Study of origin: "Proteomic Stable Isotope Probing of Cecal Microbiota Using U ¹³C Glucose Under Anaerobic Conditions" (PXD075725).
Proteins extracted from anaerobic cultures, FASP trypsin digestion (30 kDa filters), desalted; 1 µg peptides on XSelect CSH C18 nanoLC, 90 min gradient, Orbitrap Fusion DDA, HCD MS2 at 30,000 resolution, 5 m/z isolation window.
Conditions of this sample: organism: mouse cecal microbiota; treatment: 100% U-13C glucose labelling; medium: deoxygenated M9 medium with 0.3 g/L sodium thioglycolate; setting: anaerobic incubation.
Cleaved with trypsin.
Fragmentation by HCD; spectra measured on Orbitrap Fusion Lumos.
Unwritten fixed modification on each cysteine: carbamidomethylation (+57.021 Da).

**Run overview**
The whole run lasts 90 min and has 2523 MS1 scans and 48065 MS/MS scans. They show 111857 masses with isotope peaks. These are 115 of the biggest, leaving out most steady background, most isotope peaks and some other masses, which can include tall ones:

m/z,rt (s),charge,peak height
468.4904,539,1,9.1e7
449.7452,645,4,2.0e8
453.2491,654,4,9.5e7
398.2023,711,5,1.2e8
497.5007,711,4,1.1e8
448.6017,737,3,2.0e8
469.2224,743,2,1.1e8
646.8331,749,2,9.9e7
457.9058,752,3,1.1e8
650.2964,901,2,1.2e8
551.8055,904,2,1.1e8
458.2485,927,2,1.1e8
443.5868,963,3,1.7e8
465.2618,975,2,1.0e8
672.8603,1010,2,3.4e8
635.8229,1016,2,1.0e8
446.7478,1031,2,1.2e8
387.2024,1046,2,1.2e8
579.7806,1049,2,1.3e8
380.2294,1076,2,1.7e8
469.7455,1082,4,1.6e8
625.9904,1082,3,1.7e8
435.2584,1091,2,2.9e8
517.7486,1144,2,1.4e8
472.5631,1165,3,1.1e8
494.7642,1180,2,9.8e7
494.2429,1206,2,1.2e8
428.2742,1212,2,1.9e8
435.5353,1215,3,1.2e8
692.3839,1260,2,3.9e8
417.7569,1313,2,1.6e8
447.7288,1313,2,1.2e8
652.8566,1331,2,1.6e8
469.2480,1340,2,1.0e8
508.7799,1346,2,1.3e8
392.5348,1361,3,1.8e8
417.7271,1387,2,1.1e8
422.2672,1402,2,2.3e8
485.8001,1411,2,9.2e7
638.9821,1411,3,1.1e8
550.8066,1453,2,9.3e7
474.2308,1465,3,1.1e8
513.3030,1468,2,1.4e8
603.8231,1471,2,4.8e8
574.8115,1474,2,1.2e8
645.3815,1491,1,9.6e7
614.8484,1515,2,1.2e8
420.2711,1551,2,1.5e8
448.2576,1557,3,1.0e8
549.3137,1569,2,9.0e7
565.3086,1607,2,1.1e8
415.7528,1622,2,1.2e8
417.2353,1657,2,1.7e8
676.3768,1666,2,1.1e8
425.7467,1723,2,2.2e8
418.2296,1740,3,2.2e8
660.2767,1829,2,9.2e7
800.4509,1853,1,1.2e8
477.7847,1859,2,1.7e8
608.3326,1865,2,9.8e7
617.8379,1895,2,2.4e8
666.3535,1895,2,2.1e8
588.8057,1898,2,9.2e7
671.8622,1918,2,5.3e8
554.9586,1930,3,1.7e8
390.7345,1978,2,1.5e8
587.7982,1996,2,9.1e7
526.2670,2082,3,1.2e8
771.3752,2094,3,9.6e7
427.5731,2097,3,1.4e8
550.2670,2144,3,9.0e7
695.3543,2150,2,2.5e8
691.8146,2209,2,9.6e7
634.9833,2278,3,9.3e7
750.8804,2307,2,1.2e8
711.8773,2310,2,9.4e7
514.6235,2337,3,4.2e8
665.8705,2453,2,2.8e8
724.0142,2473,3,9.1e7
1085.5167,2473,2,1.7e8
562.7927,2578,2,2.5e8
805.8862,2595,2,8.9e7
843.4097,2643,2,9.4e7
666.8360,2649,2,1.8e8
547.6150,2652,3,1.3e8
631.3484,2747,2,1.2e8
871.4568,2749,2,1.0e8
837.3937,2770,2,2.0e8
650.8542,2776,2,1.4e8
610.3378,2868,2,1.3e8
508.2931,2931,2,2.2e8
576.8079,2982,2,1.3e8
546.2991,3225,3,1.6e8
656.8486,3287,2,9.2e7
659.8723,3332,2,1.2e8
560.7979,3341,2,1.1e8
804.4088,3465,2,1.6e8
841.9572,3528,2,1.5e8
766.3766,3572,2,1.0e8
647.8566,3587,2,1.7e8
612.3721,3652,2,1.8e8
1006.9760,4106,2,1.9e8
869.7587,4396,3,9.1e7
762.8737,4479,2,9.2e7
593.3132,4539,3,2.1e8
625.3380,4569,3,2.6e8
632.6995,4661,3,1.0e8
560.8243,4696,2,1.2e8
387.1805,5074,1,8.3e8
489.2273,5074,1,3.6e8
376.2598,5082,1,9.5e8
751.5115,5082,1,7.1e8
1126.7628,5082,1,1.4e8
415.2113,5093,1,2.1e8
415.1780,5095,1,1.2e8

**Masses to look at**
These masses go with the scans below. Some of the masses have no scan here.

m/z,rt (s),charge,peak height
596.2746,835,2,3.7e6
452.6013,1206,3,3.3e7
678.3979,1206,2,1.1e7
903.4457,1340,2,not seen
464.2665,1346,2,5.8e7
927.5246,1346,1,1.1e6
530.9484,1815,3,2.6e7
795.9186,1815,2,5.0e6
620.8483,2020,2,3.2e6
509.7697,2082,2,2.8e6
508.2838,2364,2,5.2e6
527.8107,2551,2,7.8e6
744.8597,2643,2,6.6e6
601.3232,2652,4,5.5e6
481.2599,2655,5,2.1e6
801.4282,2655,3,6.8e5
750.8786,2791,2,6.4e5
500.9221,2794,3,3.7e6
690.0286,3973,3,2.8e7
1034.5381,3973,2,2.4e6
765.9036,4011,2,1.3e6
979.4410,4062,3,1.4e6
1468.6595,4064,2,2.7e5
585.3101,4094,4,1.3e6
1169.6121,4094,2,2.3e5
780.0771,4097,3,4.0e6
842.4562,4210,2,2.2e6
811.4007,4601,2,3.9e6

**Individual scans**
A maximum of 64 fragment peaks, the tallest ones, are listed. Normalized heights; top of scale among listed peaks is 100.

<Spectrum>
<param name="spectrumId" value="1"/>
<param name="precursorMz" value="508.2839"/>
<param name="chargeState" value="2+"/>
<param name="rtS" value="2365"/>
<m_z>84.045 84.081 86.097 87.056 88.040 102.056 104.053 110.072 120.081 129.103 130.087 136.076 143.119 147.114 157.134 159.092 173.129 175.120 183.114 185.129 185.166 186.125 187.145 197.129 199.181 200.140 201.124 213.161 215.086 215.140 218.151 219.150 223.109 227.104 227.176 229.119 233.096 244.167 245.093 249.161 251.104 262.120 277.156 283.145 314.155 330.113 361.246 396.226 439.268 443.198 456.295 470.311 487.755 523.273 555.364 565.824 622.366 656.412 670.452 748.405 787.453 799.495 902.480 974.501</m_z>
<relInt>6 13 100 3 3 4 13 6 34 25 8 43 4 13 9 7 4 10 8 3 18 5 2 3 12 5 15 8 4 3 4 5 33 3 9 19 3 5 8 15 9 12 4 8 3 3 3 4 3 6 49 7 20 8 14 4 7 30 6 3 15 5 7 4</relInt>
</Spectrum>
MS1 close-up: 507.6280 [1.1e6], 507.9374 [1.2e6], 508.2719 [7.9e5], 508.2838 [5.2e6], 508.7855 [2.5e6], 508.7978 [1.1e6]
Ranked matches:
1. LDMTVPIAR 99%
Annotation:
  86.097 Imm-L/I
  88.040 Imm-D
  104.053 Imm-M
  175.120 y1
  201.124 a2
  229.119 b2
  439.268 y4-NH3
  443.198 b4-H2O
  456.295 y4
  555.364 y5
  656.412 y6
  787.453 y7
  902.480 y8

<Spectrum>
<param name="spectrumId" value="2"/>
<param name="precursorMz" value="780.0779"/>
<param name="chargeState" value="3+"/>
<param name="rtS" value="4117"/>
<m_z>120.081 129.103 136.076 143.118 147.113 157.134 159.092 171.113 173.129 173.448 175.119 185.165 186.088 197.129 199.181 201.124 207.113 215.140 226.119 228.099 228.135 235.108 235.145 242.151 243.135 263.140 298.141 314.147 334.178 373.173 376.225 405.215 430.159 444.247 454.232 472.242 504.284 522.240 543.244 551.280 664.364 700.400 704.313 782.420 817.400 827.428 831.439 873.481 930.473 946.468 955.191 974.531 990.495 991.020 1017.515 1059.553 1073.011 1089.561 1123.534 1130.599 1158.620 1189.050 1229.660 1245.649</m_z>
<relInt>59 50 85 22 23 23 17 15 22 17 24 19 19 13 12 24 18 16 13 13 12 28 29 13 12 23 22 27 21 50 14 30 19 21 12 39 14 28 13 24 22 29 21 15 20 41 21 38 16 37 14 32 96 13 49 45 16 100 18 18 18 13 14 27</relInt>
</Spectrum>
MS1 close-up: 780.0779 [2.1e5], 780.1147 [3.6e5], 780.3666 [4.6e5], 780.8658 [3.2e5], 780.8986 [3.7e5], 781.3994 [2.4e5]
Ranked matches:
1. TSGLTEIVFTDSIPYVKENPK 60%
Annotation:
  120.081 Imm-F
  129.103 y1-H2O
  136.076 Imm-Y
  147.113 y1
  228.099 b3-H2O
  974.531 y8
  991.020 b18++

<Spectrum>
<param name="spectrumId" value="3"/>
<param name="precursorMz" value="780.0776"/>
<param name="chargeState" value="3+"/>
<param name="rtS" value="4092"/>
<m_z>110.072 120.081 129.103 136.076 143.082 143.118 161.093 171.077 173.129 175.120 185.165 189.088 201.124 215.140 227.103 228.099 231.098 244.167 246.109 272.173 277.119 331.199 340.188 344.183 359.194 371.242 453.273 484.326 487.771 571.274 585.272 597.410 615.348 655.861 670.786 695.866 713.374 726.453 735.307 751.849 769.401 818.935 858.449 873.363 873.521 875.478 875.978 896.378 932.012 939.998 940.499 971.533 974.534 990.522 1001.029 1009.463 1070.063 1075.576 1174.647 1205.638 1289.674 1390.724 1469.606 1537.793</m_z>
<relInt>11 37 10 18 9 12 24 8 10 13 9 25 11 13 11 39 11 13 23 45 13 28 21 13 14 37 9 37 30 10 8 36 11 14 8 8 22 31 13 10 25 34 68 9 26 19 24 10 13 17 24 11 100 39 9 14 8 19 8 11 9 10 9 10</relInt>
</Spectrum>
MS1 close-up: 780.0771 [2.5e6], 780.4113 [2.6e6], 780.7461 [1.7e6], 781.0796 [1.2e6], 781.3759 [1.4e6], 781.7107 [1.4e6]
Ranked matches:
1. TSGLTEIVFTDSIPYVKENPK 99%
Annotation:
  120.081 Imm-F
  129.103 y1-H2O
  136.076 Imm-Y
  161.093 a2
  171.077 b2-H2O
  173.129 SI-CO internal
  189.088 b2
  201.124 SI internal
  215.140 LT internal
  228.099 b3-H2O
  231.098 TE internal
  244.167 y2
  246.109 b3
  331.199 a4
  344.183 LTE internal
  359.194 b4
  487.771 y8++
  571.274 b6-H2O
  615.348 y5
  695.866 y12++
  769.401 y13++
  818.935 y14++
  875.478 y15++
  875.978 y15++ isotope
  939.998 y16++
  940.499 y16++ isotope
  974.534 y8
  990.522 y17++
  1075.576 y19++
  1174.647 y10
  1289.674 y11
  1390.724 y12
  1537.793 y13

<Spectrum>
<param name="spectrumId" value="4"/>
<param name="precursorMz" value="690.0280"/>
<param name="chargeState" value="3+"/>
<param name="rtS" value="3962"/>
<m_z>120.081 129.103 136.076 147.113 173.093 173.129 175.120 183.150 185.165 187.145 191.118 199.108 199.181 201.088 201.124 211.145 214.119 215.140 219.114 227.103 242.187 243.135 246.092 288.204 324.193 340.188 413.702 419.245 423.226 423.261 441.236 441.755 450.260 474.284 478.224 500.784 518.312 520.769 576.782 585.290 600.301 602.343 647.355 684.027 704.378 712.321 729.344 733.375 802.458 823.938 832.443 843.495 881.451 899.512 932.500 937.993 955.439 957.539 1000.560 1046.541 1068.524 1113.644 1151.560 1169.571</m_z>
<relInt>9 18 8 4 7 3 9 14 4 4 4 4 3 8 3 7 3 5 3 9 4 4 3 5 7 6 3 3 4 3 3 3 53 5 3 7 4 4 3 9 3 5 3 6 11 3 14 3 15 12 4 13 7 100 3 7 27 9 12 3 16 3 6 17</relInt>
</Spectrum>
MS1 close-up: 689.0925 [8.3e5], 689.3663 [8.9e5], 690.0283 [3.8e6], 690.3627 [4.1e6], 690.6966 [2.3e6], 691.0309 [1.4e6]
Ranked matches:
1. LKDNEEPELTPLSQWIR 99%
Annotation:
  173.129 LS-CO internal
  175.120 y1
  183.150 PL-CO internal
  187.145 LT-CO internal
  199.108 TP internal
  201.124 LS internal
  211.145 PL internal
  215.140 LT internal
  227.103 EP internal
  242.187 b2
  243.135 EL internal
  288.204 y2
  340.188 b3-NH3
  413.702 b7++
  441.236 PELT internal
  450.260 y7++
  474.284 y3
  478.224 b8++
  500.784 y8++
  576.782 b10-NH3++
  585.290 b10++
  600.301 b5
  602.343 y4
  684.027 precursor-H2O+++
  712.321 b6-NH3
  729.344 b6
  802.458 y6
  899.512 y7
  955.439 b8
  1000.560 y8
  1068.524 b9
  1113.644 y9
  1151.560 b10-H2O
  1169.571 b10

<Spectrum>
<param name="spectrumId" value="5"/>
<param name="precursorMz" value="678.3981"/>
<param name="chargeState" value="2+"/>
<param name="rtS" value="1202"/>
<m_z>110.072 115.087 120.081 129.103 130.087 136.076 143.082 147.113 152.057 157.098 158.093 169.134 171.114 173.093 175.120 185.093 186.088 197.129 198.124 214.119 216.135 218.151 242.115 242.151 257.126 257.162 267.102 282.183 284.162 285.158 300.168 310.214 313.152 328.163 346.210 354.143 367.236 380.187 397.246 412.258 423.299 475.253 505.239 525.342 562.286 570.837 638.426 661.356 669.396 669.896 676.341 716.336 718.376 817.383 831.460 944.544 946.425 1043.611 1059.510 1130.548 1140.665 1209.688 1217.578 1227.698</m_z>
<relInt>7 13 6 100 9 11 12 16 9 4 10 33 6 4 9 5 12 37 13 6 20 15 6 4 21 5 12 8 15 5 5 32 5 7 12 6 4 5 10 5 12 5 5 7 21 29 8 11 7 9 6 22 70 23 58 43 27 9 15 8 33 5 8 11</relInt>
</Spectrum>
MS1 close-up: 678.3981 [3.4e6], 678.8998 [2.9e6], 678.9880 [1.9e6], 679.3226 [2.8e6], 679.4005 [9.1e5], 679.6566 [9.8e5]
Ranked matches:
1. KSPVILGVSEGAAK 99%
Annotation:
  115.087 AA-CO internal
  129.103 y1-H2O
  130.087 y1-NH3
  143.082 AA internal
  147.113 y1
  157.098 GV internal
  169.134 PV-CO internal
  171.114 LG internal
  185.093 SP internal
  197.129 PV internal
  198.124 b2-H2O
  216.135 b2
  218.151 y2
  284.162 SPV internal
  310.214 PVI internal
  346.210 y4
  397.246 SPVI internal
  412.258 b4
  423.299 PVIL internal
  475.253 y5
  525.342 b5
  562.286 y6
  570.837 y12++
  638.426 b6
  661.356 y7
  669.396 precursor-H2O++
  669.896 precursor-H2O++ isotope
  718.376 y8
  831.460 y9
  944.544 y10
  1043.611 y11
  1140.665 y12
  1209.688 b13
  1227.698 y13

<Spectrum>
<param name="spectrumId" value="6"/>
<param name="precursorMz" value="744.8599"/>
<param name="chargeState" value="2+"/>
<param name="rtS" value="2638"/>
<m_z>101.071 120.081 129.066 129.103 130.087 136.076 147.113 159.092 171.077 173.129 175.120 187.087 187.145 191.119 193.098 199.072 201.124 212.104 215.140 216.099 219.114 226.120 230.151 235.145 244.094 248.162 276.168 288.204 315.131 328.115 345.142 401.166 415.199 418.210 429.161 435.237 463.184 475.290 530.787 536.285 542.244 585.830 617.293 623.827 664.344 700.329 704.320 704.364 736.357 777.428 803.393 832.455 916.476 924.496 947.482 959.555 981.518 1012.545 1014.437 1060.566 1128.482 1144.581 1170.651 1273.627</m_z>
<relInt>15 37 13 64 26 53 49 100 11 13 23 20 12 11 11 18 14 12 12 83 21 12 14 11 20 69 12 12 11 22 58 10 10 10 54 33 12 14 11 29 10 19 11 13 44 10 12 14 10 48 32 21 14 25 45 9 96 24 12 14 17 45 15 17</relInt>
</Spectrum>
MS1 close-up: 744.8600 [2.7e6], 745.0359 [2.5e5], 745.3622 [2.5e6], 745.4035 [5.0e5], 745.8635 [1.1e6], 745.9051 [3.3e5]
Ranked matches:
1. TNEYGFIQTPYR 99%
Annotation:
  101.071 Imm-Q
  120.081 Imm-F
  136.076 Imm-Y
  175.120 y1
  199.072 b2-NH3
  216.099 b2
  244.094 NE internal
  328.115 b3-NH3
  345.142 b3
  418.210 y3-NH3
  435.237 y3
  536.285 y4
  664.344 y5
  777.428 y6
  924.496 y7
  981.518 y8
  1144.581 y9
  1273.627 y10

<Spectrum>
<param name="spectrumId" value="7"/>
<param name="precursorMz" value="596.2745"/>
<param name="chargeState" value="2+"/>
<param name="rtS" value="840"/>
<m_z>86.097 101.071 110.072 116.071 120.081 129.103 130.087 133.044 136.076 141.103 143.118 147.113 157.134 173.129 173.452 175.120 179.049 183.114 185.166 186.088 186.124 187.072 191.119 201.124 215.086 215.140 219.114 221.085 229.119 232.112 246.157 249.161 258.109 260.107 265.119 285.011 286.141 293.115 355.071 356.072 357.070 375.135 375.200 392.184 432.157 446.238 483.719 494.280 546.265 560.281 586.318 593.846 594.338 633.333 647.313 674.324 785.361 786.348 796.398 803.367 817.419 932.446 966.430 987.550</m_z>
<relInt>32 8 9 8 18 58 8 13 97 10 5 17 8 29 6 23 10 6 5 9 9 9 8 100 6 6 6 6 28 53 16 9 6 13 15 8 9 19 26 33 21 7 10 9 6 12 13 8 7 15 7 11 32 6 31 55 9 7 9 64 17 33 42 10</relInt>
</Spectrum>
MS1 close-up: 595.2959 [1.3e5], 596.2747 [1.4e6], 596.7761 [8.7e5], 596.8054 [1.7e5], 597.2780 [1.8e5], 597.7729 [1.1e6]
Ranked matches:
1. CVDGITANADR 99%
Annotation:
  86.097 Imm-L/I
  133.044 a1
  175.120 y1
  232.112 a2
  260.107 b2
  265.119 y5-NH3++
  286.141 DGI internal
  375.135 b3
  432.157 b4
  546.265 y5
  647.313 y6
  817.419 y8
  932.446 y9

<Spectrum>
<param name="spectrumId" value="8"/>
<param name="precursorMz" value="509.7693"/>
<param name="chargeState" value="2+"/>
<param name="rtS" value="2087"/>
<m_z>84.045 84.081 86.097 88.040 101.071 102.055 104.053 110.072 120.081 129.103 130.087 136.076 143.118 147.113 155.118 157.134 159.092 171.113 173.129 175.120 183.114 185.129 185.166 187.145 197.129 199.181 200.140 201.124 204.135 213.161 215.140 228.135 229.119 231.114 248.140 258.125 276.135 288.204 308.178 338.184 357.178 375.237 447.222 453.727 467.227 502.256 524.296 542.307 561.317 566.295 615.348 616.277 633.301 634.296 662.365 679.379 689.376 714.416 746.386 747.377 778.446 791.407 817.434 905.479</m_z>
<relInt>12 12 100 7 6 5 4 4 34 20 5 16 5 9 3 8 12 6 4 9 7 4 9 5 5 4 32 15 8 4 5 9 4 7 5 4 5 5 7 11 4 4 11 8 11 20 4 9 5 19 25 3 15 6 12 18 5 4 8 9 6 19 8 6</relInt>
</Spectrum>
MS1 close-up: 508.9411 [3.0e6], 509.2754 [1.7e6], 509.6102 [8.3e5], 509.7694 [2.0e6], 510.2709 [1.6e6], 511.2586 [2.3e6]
Ranked matches:
1. NLETWVTR 75%
Annotation:
  84.045 Imm-E-H2O
  86.097 Imm-L/I
  102.055 Imm-E
  159.092 Imm-W
  175.120 y1
  200.140 a2
  228.135 b2
  357.178 b3
  375.237 y3
  561.317 y4
  662.365 y5
  791.407 y6

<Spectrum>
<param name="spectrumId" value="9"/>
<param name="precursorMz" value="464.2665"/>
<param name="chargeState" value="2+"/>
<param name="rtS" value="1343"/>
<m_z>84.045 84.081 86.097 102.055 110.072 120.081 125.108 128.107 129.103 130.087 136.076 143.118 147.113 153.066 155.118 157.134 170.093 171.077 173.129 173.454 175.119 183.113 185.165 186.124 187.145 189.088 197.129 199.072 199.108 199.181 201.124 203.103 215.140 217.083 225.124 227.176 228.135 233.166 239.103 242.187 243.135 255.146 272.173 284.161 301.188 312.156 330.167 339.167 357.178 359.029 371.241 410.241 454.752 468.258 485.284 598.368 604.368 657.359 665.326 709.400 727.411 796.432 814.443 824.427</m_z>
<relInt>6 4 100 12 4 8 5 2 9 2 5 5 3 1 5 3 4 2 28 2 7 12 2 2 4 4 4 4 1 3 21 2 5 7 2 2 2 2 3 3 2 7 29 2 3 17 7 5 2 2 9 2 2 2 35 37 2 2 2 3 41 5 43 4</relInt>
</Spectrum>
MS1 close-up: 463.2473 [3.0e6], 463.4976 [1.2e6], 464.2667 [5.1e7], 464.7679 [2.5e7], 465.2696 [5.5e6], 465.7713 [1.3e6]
Ranked matches:
1. LSELNVPR 99%
Annotation:
  84.045 Imm-E-H2O
  86.097 Imm-L/I
  102.055 Imm-E
  173.129 a2
  175.119 y1
  183.113 b2-H2O
  189.088 SE-CO internal
  197.129 VP internal
  199.072 SE-H2O internal
  201.124 b2
  215.140 EL-CO internal
  217.083 SE internal
  225.124 EL-H2O internal
  228.135 LN internal
  243.135 EL internal
  255.146 y2-NH3
  272.173 y2
  312.156 b3-H2O
  330.167 b3
  339.167 ELN-H2O internal
  357.178 ELN internal
  371.241 y3
  468.258 y4-NH3
  485.284 y4
  598.368 y5
  709.400 y6-H2O
  727.411 y6
  796.432 y7-H2O
  814.443 y7

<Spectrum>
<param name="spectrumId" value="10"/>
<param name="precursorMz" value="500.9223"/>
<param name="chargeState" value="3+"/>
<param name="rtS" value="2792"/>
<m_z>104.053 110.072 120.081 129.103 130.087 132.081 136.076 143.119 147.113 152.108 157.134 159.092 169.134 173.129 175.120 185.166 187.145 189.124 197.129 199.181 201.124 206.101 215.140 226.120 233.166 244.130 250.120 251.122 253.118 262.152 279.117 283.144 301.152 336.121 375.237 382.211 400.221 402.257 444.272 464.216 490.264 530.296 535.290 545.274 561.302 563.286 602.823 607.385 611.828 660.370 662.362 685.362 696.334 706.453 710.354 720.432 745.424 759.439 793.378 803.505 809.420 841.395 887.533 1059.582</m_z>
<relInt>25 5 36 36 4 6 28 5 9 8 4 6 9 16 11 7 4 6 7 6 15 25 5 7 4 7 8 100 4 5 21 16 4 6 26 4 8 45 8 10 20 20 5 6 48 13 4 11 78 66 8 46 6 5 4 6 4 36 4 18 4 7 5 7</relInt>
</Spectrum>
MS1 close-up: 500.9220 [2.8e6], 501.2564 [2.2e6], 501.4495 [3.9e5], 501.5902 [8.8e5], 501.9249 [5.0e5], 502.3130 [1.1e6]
Ranked matches:
1. MFYGDKVVADLSR 99%
Annotation:
  104.053 Imm-M
  120.081 Imm-F
  136.076 Imm-Y
  173.129 LS-CO internal
  175.120 y1
  201.124 LS internal
  244.130 DK internal
  251.122 a2
  262.152 y2
  279.117 b2
  301.152 GDK internal
  336.121 YGD internal
  375.237 y3
  400.221 GDKV internal
  444.272 y8++
  464.216 YGDK internal
  490.264 y4
  530.296 y10++
  561.302 y5
  602.823 y11-H2O++
  611.828 y11++
  660.370 y6
  685.362 y12++
  759.439 y7
  841.395 b7
  887.533 y8
  1059.582 y10

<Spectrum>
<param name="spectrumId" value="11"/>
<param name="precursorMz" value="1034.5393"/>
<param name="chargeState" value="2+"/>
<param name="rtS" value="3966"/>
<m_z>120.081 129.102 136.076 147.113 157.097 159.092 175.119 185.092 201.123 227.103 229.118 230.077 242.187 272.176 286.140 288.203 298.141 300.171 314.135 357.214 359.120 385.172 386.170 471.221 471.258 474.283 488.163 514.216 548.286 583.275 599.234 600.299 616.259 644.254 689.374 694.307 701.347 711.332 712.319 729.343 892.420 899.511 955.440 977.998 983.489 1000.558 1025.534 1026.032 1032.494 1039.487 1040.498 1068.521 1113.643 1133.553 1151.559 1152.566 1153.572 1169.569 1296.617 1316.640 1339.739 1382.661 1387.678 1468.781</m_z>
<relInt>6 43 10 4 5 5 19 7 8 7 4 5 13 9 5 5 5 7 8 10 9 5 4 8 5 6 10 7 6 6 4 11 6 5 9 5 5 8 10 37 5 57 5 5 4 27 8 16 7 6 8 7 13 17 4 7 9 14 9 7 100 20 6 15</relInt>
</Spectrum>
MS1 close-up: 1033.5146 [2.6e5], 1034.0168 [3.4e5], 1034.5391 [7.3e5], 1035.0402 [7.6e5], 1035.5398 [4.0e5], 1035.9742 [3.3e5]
Same neutral mass as scan 4, in a different charge state and at about the same time. Shared peaks include scan 4's b9, b10, y1, y2, y3, y7, y8 and y9.
Ranked matches:
1. LKDNEEPELTPLSQWIR 99%
Annotation:
  159.092 Imm-W
  175.119 y1
  201.123 LS internal
  227.103 EP internal
  230.077 DN internal
  242.187 b2
  272.176 WI-CO internal
  288.203 y2
  300.171 WI internal
  357.214 b3
  359.120 DNE internal
  471.258 b4
  474.283 y3
  488.163 DNEE internal
  583.275 b5-NH3
  600.299 b5
  689.374 y5
  701.347 a6
  711.332 b6-H2O
  712.319 b6-NH3
  729.343 b6
  899.511 y7
  955.440 b8
  977.998 y16++
  1000.558 y8
  1025.534 precursor-H2O++
  1026.032 precursor-NH3++
  1068.521 b9
  1113.643 y9
  1151.559 b10-H2O
  1169.569 b10
  1339.739 y11
  1468.781 y12

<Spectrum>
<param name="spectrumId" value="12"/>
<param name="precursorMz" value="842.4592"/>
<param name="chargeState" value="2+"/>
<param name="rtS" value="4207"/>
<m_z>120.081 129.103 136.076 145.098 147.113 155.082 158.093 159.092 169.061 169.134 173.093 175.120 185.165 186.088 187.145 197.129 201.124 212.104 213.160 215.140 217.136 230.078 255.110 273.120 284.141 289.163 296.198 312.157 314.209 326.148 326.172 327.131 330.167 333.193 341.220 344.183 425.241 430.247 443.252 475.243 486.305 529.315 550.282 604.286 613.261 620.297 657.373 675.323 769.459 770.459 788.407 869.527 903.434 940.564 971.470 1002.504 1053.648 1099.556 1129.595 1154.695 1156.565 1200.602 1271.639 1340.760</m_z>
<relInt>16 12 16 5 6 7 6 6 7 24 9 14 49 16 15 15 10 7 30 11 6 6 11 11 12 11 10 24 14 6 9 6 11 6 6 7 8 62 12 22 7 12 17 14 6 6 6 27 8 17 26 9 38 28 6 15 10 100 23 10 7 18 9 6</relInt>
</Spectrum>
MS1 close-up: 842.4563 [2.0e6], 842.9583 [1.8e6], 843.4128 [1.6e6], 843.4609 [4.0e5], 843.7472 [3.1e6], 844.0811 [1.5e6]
Ranked matches:
1. ANSADATIAVLQVPWK 99%
Annotation:
  129.103 y1-H2O
  147.113 y1
  158.093 a2
  159.092 Imm-W
  169.061 b2-NH3
  186.088 b2
  255.110 b3-H2O
  273.120 b3
  326.148 b4-H2O
  327.131 b4-NH3
  333.193 y2
  341.220 VLQ internal
  430.247 y3
  529.315 y4
  613.261 b7-H2O
  657.373 y5
  770.459 y6
  869.527 y7
  940.564 y8
  1053.648 y9
  1154.695 y10
  1340.760 y12
Likely interfering peptide: LVTLDNEADNATATPVDLAEWGGR, charge 3, m/z 843.41; its peaks: y1 175.120, b2 213.160, y3 289.163, b3 314.209, y4 475.243, y5 604.286, y6 675.323, y7 788.407, y8 903.434, b9 971.470, y9 1002.504, y10 1099.556, y11 1200.602, y12 1271.639

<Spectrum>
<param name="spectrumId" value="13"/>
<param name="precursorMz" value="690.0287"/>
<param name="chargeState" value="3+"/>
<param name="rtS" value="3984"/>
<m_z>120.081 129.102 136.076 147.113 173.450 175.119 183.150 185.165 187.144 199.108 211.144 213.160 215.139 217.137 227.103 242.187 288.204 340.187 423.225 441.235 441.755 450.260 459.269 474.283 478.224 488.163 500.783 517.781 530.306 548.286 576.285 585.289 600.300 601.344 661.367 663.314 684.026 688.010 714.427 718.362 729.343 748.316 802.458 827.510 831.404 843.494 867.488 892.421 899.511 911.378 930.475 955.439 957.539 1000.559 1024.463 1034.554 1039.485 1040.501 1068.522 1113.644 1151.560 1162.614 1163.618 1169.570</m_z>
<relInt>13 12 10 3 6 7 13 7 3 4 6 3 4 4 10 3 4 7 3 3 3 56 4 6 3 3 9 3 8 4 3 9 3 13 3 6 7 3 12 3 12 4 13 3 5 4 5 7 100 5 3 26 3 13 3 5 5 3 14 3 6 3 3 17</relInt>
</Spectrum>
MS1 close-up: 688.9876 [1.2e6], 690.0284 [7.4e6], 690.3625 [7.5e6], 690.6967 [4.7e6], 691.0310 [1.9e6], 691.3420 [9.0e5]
Same neutral mass as scan 11, in a different charge state and at about the same time. The peaks in common include scan 11's b9, b10, y1, y2, y3, y7, y8 and y9.
Ranked matches:
1. LKDNEEPELTPLSQWIR 99%
Annotation:
  175.119 y1
  183.150 PL-CO internal
  187.144 LT-CO internal
  199.108 TP internal
  211.144 PL internal
  215.139 LT internal
  227.103 EP internal
  242.187 b2
  288.204 y2
  340.187 b3-NH3
  441.235 PELT internal
  450.260 y7++
  474.283 y3
  478.224 b8++
  488.163 DNEE internal
  500.783 y8++
  576.285 b10-H2O++
  585.289 b10++
  600.300 b5
  661.367 y11-H2O++
  684.026 precursor-H2O+++
  729.343 b6
  802.458 y6
  899.511 y7
  955.439 b8
  1000.559 y8
  1068.522 b9
  1113.644 y9
  1151.560 b10-H2O
  1169.570 b10

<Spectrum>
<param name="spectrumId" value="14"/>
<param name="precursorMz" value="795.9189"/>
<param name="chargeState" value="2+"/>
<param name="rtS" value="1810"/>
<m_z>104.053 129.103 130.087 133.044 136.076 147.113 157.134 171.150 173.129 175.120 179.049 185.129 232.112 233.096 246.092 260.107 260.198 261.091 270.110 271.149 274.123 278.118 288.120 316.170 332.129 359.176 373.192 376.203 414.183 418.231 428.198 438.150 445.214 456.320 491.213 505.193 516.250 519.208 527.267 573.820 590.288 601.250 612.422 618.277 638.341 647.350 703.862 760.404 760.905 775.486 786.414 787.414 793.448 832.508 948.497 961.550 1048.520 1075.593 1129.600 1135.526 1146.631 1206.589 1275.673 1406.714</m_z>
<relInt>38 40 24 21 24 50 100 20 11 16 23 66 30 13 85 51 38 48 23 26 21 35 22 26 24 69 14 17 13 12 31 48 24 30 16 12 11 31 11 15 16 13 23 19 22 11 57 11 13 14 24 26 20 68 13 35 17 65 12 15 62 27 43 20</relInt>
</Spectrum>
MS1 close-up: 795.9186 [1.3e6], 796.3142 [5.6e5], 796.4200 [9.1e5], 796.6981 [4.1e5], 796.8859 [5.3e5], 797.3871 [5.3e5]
Ranked matches:
1. ALMEANEGYRPVLK 99%
Annotation:
  104.053 Imm-M
  129.103 y1-H2O
  130.087 y1-NH3
  136.076 Imm-Y
  147.113 y1
  157.134 a2
  185.129 b2
  233.096 ME-CO internal
  260.198 y2
  261.091 ME internal
  316.170 b3
  332.129 MEA internal
  445.214 b4
  456.320 y4
  516.250 b5
  573.820 y10++
  612.422 y5
  638.341 y11++
  703.862 y12++
  760.404 y13++
  760.905 y13++ isotope
  775.486 y6
  787.414 precursor-NH3++
  832.508 y7
  961.550 y8
  1075.593 y9
  1129.600 y10-NH3
  1135.526 b10
  1146.631 y10
  1275.673 y11
  1406.714 y12

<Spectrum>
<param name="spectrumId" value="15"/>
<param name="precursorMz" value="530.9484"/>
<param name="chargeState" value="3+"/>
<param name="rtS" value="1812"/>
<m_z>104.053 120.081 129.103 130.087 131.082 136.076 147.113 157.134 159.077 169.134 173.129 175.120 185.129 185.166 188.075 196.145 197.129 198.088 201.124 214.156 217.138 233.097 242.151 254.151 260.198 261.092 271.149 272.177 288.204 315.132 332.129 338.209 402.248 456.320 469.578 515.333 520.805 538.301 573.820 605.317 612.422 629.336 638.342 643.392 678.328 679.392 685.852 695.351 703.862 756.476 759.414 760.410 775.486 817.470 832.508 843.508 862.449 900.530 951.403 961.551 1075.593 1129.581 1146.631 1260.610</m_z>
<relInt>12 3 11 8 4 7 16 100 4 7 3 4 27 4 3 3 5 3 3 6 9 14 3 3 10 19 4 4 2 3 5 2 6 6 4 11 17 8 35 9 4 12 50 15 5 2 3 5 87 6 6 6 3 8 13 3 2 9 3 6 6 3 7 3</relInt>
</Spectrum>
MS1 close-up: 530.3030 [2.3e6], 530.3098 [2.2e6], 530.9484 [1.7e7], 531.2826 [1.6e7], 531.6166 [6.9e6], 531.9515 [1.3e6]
Same neutral mass as scan 14, in a different charge state and at about the same time. Recurring here: that scan's y7, y8, y9, y10, y10++, y11++, y12++ and y13++.
Ranked matches:
1. ALMEANEGYRPVLK 99%
Annotation:
  104.053 Imm-M
  129.103 y1-H2O
  130.087 y1-NH3
  136.076 Imm-Y
  147.113 y1
  157.134 a2
  169.134 PV-CO internal
  185.129 b2
  197.129 PV internal
  233.097 ME-CO internal
  260.198 y2
  261.092 ME internal
  315.132 EAN internal
  332.129 MEA internal
  456.320 y4
  469.578 y12+++
  538.301 y9++
  573.820 y10++
  612.422 y5
  629.336 y11-H2O++
  638.342 y11++
  695.351 y12-NH3++
  703.862 y12++
  760.410 y13++
  775.486 y6
  832.508 y7
  961.551 y8
  1075.593 y9
  1146.631 y10
Likely interfering peptide: GTGSLQLNLR, charge 2, m/z 529.80; its peaks: b2 159.077, y1 175.120, y2 288.204, y3 402.248, y4 515.333, y5 643.392, y6 756.476, y7 843.508, y8 900.530

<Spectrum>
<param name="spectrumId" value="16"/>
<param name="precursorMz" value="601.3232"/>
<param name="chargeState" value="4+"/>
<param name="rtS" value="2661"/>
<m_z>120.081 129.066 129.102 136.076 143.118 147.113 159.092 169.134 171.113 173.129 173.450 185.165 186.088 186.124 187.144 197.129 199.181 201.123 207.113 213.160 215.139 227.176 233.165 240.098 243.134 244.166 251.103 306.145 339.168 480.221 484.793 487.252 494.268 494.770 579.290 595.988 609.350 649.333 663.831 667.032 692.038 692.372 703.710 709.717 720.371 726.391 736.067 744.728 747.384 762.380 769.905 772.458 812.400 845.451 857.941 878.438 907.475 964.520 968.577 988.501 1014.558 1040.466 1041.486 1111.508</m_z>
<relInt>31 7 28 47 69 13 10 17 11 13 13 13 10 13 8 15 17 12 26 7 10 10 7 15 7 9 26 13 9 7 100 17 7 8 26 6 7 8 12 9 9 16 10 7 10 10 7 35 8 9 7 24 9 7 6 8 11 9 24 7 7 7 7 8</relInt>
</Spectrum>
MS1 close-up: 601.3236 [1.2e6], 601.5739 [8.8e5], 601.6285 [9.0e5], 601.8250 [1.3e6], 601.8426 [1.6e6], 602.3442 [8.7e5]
Ranked matches:
1. GISAFIVEKDTPGFTIGQHEKK 90%
Annotation:
  120.081 Imm-F
  129.102 y1-H2O
  143.118 a2
  147.113 y1
  171.113 b2
  306.145 SAF internal
  692.038 y18+++
  692.372 y18+++ isotope
  720.371 y13-H2O++
  726.391 y6
  744.728 y20+++
  857.941 y15++
  907.475 y16++

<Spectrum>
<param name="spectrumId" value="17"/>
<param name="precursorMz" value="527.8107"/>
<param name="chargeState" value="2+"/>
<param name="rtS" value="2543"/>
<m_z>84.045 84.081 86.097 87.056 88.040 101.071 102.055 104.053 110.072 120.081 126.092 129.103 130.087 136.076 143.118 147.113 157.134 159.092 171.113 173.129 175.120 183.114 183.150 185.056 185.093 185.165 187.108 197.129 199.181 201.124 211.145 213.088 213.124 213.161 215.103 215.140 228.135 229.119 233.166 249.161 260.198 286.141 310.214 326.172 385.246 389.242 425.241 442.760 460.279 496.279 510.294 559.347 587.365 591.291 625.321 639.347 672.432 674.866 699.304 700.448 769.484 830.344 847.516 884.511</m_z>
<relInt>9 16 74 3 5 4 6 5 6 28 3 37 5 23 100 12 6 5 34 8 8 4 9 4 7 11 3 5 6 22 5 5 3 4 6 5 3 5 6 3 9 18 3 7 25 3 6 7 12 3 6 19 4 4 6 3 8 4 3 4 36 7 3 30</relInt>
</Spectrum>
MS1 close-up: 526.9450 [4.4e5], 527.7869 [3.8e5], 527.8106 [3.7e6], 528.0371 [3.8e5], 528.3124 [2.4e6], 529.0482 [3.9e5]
Ranked matches:
1. AVDPIVAELK 99%
Annotation:
  84.045 Imm-E-H2O
  84.081 Imm-K-NH3
  86.097 Imm-L/I
  88.040 Imm-D
  102.055 Imm-E
  129.103 y1-H2O
  130.087 y1-NH3
  143.118 a2
  147.113 y1
  171.113 b2
  183.150 PI-CO internal
  185.093 DP-CO internal
  185.165 IV-CO internal
  187.108 VD-CO internal
  211.145 PI internal
  213.088 DP internal
  213.161 IV internal
  215.103 VD internal
  260.198 y2
  286.141 b3
  310.214 PIV internal
  326.172 DPI internal
  385.246 y7++
  389.242 y3
  425.241 VDPI internal
  442.760 y8++
  460.279 y4
  496.279 b5
  510.294 PIVAE internal
  559.347 y5
  672.432 y6
  769.484 y7
  884.511 y8

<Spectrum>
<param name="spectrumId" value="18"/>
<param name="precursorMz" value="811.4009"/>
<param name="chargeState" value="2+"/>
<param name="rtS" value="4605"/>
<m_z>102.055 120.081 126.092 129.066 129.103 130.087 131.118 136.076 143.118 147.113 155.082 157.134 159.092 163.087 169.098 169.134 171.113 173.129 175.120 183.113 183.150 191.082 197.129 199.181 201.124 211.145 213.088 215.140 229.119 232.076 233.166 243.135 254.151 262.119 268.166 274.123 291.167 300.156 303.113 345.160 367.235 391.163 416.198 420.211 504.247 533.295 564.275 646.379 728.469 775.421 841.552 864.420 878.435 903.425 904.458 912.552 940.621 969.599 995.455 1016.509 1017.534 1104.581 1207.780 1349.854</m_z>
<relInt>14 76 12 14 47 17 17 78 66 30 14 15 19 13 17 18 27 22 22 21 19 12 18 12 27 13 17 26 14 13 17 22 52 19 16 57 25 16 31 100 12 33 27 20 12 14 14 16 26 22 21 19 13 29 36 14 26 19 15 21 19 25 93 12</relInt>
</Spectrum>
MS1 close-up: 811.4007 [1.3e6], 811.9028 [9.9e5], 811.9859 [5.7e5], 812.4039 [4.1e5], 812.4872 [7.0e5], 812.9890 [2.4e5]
Ranked matches:
1. LDADISMTELISEGK 85%
Annotation:
  102.055 Imm-E
  129.103 y1-H2O
  130.087 y1-NH3
  147.113 y1
  201.124 a2
  229.119 b2
  300.156 b3
  420.211 y4
  533.295 y5
  646.379 y6
  775.421 y7

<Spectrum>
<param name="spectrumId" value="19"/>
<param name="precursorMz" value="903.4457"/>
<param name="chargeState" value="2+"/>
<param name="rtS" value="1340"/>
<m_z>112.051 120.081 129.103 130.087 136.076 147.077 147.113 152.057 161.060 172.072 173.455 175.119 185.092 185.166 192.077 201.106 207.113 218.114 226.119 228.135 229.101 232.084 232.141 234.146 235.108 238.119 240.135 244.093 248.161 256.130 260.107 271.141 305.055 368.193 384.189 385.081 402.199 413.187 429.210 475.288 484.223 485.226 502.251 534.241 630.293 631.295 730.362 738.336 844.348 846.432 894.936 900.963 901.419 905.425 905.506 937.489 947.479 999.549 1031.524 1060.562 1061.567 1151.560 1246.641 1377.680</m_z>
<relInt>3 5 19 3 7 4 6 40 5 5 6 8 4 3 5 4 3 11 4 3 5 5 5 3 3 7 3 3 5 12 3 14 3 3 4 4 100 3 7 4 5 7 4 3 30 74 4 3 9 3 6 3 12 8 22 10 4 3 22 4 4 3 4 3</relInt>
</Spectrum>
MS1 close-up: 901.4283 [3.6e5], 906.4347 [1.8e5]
Ranked matches:
1. DGKQMWLDKNDNITK 90%
Annotation:
  129.103 y1-H2O
  130.087 y1-NH3
  147.113 y1
  248.161 y2
  429.210 b4
  475.288 y4
  894.936 precursor-NH3++
  947.479 y8
  1060.562 y9
  1061.567 y9 isotope
  1246.641 y10
  1377.680 y11

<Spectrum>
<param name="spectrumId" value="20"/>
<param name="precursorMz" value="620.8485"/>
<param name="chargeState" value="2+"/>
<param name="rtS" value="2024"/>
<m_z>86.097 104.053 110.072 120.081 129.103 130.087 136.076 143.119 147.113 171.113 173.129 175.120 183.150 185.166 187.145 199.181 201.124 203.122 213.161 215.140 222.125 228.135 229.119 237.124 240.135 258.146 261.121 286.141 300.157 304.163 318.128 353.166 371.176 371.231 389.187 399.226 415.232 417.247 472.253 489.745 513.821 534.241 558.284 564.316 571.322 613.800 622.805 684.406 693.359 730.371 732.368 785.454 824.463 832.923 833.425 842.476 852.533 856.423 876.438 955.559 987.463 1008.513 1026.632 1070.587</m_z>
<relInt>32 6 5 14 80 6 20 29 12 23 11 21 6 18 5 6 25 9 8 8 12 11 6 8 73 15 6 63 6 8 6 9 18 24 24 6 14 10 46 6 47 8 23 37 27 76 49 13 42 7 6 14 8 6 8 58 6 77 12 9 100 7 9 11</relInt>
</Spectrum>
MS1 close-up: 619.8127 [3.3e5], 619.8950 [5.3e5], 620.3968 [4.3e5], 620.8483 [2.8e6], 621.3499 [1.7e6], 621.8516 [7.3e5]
Ranked matches:
1. VADIGTLVGPGGGK 99%
Annotation:
  86.097 Imm-L/I
  129.103 y1-H2O
  130.087 y1-NH3
  143.119 a2
  147.113 y1
  171.113 b2
  258.146 a3
  286.141 b3
  300.157 ADI internal
  371.231 a4
  399.226 b4
  415.232 y5
  472.253 y6
  571.322 y7
  684.406 y8
  785.454 y9
  824.463 y10-H2O
  842.476 y10
  955.559 y11
  1070.587 y12

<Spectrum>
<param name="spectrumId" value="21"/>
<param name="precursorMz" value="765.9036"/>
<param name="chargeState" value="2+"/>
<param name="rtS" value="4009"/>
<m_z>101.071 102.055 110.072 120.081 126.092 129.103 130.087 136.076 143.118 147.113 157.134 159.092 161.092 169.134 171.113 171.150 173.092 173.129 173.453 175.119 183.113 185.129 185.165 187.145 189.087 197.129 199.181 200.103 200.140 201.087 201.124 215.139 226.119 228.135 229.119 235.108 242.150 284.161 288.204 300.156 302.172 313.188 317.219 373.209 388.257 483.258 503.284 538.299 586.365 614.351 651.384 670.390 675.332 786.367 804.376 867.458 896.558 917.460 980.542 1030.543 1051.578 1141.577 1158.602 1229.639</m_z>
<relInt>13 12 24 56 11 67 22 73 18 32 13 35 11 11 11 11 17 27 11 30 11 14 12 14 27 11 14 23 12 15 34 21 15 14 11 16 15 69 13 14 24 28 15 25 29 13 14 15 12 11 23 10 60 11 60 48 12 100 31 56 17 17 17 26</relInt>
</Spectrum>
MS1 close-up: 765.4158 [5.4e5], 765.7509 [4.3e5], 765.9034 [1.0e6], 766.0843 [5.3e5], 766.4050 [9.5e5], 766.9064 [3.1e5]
Ranked matches:
1. TSIAQLLEGDDAGIK 99%
Annotation:
  101.071 Imm-Q
  102.055 Imm-E
  129.103 y1-H2O
  130.087 y1-NH3
  143.118 GI-CO internal
  147.113 y1
  157.134 IA-CO internal
  161.092 a2
  171.113 GI internal
  173.129 SI-CO internal
  183.113 SI-H2O internal
  185.129 IA internal
  189.087 b2
  200.103 AQ internal
  201.124 SI internal
  242.150 QL internal
  284.161 b3-H2O
  300.156 LEG internal
  302.172 b3
  313.188 IAQ internal
  317.219 y3
  373.209 b4
  388.257 y4
  483.258 b5-H2O
  503.284 y5
  614.351 b6
  675.332 y7
  786.367 y8-H2O
  804.376 y8
  917.460 y9
  1030.543 y10
  1141.577 y11-NH3
  1158.602 y11
  1229.639 y12

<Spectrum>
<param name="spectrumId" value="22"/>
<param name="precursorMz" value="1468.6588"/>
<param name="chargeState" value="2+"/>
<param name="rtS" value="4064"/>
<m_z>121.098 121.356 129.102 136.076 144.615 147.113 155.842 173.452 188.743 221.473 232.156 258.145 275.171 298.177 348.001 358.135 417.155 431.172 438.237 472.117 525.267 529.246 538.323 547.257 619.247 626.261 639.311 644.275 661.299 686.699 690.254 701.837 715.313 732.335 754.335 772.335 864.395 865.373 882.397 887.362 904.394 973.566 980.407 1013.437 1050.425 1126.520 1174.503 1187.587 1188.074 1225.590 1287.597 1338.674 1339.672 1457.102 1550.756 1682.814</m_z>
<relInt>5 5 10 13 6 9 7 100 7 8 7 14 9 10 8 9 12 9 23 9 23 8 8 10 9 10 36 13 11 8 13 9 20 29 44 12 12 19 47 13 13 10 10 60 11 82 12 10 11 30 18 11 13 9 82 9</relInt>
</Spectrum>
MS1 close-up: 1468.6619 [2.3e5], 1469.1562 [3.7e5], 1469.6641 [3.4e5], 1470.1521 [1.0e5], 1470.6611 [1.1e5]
Ranked matches:
1. LTTCANAGDYSTMPDIVLMQDNSYQK 99%
Annotation:
  129.102 y1-H2O
  136.076 Imm-Y
  147.113 y1
  258.145 y2-NH3
  275.171 y2
  298.177 b3-H2O
  358.135 QDN internal
  417.155 CANA internal
  438.237 y3
  525.267 y4
  529.246 b5-H2O
  538.323 PDIVL internal
  547.257 b5
  639.311 y5
  644.275 b6-NH3
  661.299 b6
  715.313 b7-NH3
  732.335 b7
  754.335 y6
  772.335 b8-NH3
  865.373 y7-NH3
  882.397 y7
  887.362 b9-NH3
  1013.437 y8
  1050.425 b10-NH3
  1126.520 y9
  1225.590 y10
  1338.674 y11
  1339.672 y11 isotope
  1550.756 y13

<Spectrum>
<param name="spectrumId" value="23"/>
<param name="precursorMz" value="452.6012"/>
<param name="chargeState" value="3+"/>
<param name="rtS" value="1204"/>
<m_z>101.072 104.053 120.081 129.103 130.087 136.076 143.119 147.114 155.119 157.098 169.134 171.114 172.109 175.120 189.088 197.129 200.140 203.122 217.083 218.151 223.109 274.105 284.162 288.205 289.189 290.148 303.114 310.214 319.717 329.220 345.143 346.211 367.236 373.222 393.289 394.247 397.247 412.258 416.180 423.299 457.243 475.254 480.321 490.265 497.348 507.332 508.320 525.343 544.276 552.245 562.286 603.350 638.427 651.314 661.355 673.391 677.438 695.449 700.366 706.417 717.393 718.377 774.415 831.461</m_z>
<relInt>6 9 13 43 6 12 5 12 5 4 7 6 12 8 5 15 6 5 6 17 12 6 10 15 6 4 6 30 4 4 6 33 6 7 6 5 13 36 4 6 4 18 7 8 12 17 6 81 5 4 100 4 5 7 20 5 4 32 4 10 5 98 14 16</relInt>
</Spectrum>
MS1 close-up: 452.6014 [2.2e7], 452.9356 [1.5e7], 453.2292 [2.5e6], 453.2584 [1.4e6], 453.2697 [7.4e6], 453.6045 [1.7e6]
The same neutral mass as scan 5, at another charge and at about the same time. The peaks in common include scan 5's y1, y2, y4, y5, y6, y7, y8 and y9.
Ranked matches:
1. KSPVILGVSEGAAK 99%
Annotation:
  129.103 y1-H2O
  130.087 y1-NH3
  143.119 LG-CO internal
  147.114 y1
  157.098 b3++
  169.134 PV-CO internal
  171.114 LG internal
  189.088 SE-CO internal
  197.129 PV internal
  200.140 y2-H2O
  217.083 SE internal
  218.151 y2
  274.105 SEG internal
  284.162 SPV internal
  289.189 y3
  310.214 PVI internal
  319.717 b6++
  345.143 SEGA internal
  346.211 y4
  394.247 b4-H2O
  397.247 SPVI internal
  412.258 b4
  423.299 PVIL internal
  457.243 y5-H2O
  475.254 y5
  480.321 PVILG internal
  497.348 a5
  507.332 b5-H2O
  508.320 b5-NH3
  525.343 b5
  544.276 y6-H2O
  562.286 y6
  638.427 b6
  661.355 y7
  677.438 b7-H2O
  695.449 b7
  700.366 y8-H2O
  718.377 y8
  831.461 y9
Likely interfering peptide: MGNLSDIR, charge 2, m/z 453.23; its peaks: y1 175.120, y2 288.205, b3 303.114, y4 490.265, y5 603.350, y6 717.393, y7 774.415

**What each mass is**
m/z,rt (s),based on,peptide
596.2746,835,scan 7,CVDGITANADR
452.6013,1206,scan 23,KSPVILGVSEGAAK
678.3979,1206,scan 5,KSPVILGVSEGAAK
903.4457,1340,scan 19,DGKQMWLDKNDNITK
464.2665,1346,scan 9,LSELNVPR
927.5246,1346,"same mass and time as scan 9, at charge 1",LSELNVPR
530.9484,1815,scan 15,ALMEANEGYRPVLK
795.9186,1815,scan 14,ALMEANEGYRPVLK
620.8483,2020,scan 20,VADIGTLVGPGGGK
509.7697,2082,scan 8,NLETWVTR (uncertain)
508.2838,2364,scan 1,LDMTVPIAR
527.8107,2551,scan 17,AVDPIVAELK
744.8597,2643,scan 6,TNEYGFIQTPYR
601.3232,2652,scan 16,GISAFIVEKDTPGFTIGQHEKK
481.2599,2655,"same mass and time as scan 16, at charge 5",GISAFIVEKDTPGFTIGQHEKK
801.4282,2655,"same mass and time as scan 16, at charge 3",GISAFIVEKDTPGFTIGQHEKK
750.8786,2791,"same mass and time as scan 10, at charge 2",MFYGDKVVADLSR
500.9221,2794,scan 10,MFYGDKVVADLSR
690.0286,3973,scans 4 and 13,LKDNEEPELTPLSQWIR
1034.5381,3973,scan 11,LKDNEEPELTPLSQWIR
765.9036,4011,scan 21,TSIAQLLEGDDAGIK
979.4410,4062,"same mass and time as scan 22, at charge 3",LTTCANAGDYSTMPDIVLMQDNSYQK
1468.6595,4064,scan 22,LTTCANAGDYSTMPDIVLMQDNSYQK
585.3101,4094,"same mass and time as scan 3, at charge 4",TSGLTEIVFTDSIPYVKENPK
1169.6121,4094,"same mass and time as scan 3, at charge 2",TSGLTEIVFTDSIPYVKENPK
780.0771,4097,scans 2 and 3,TSGLTEIVFTDSIPYVKENPK
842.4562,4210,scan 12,ANSADATIAVLQVPWK
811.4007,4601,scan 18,LDADISMTELISEGK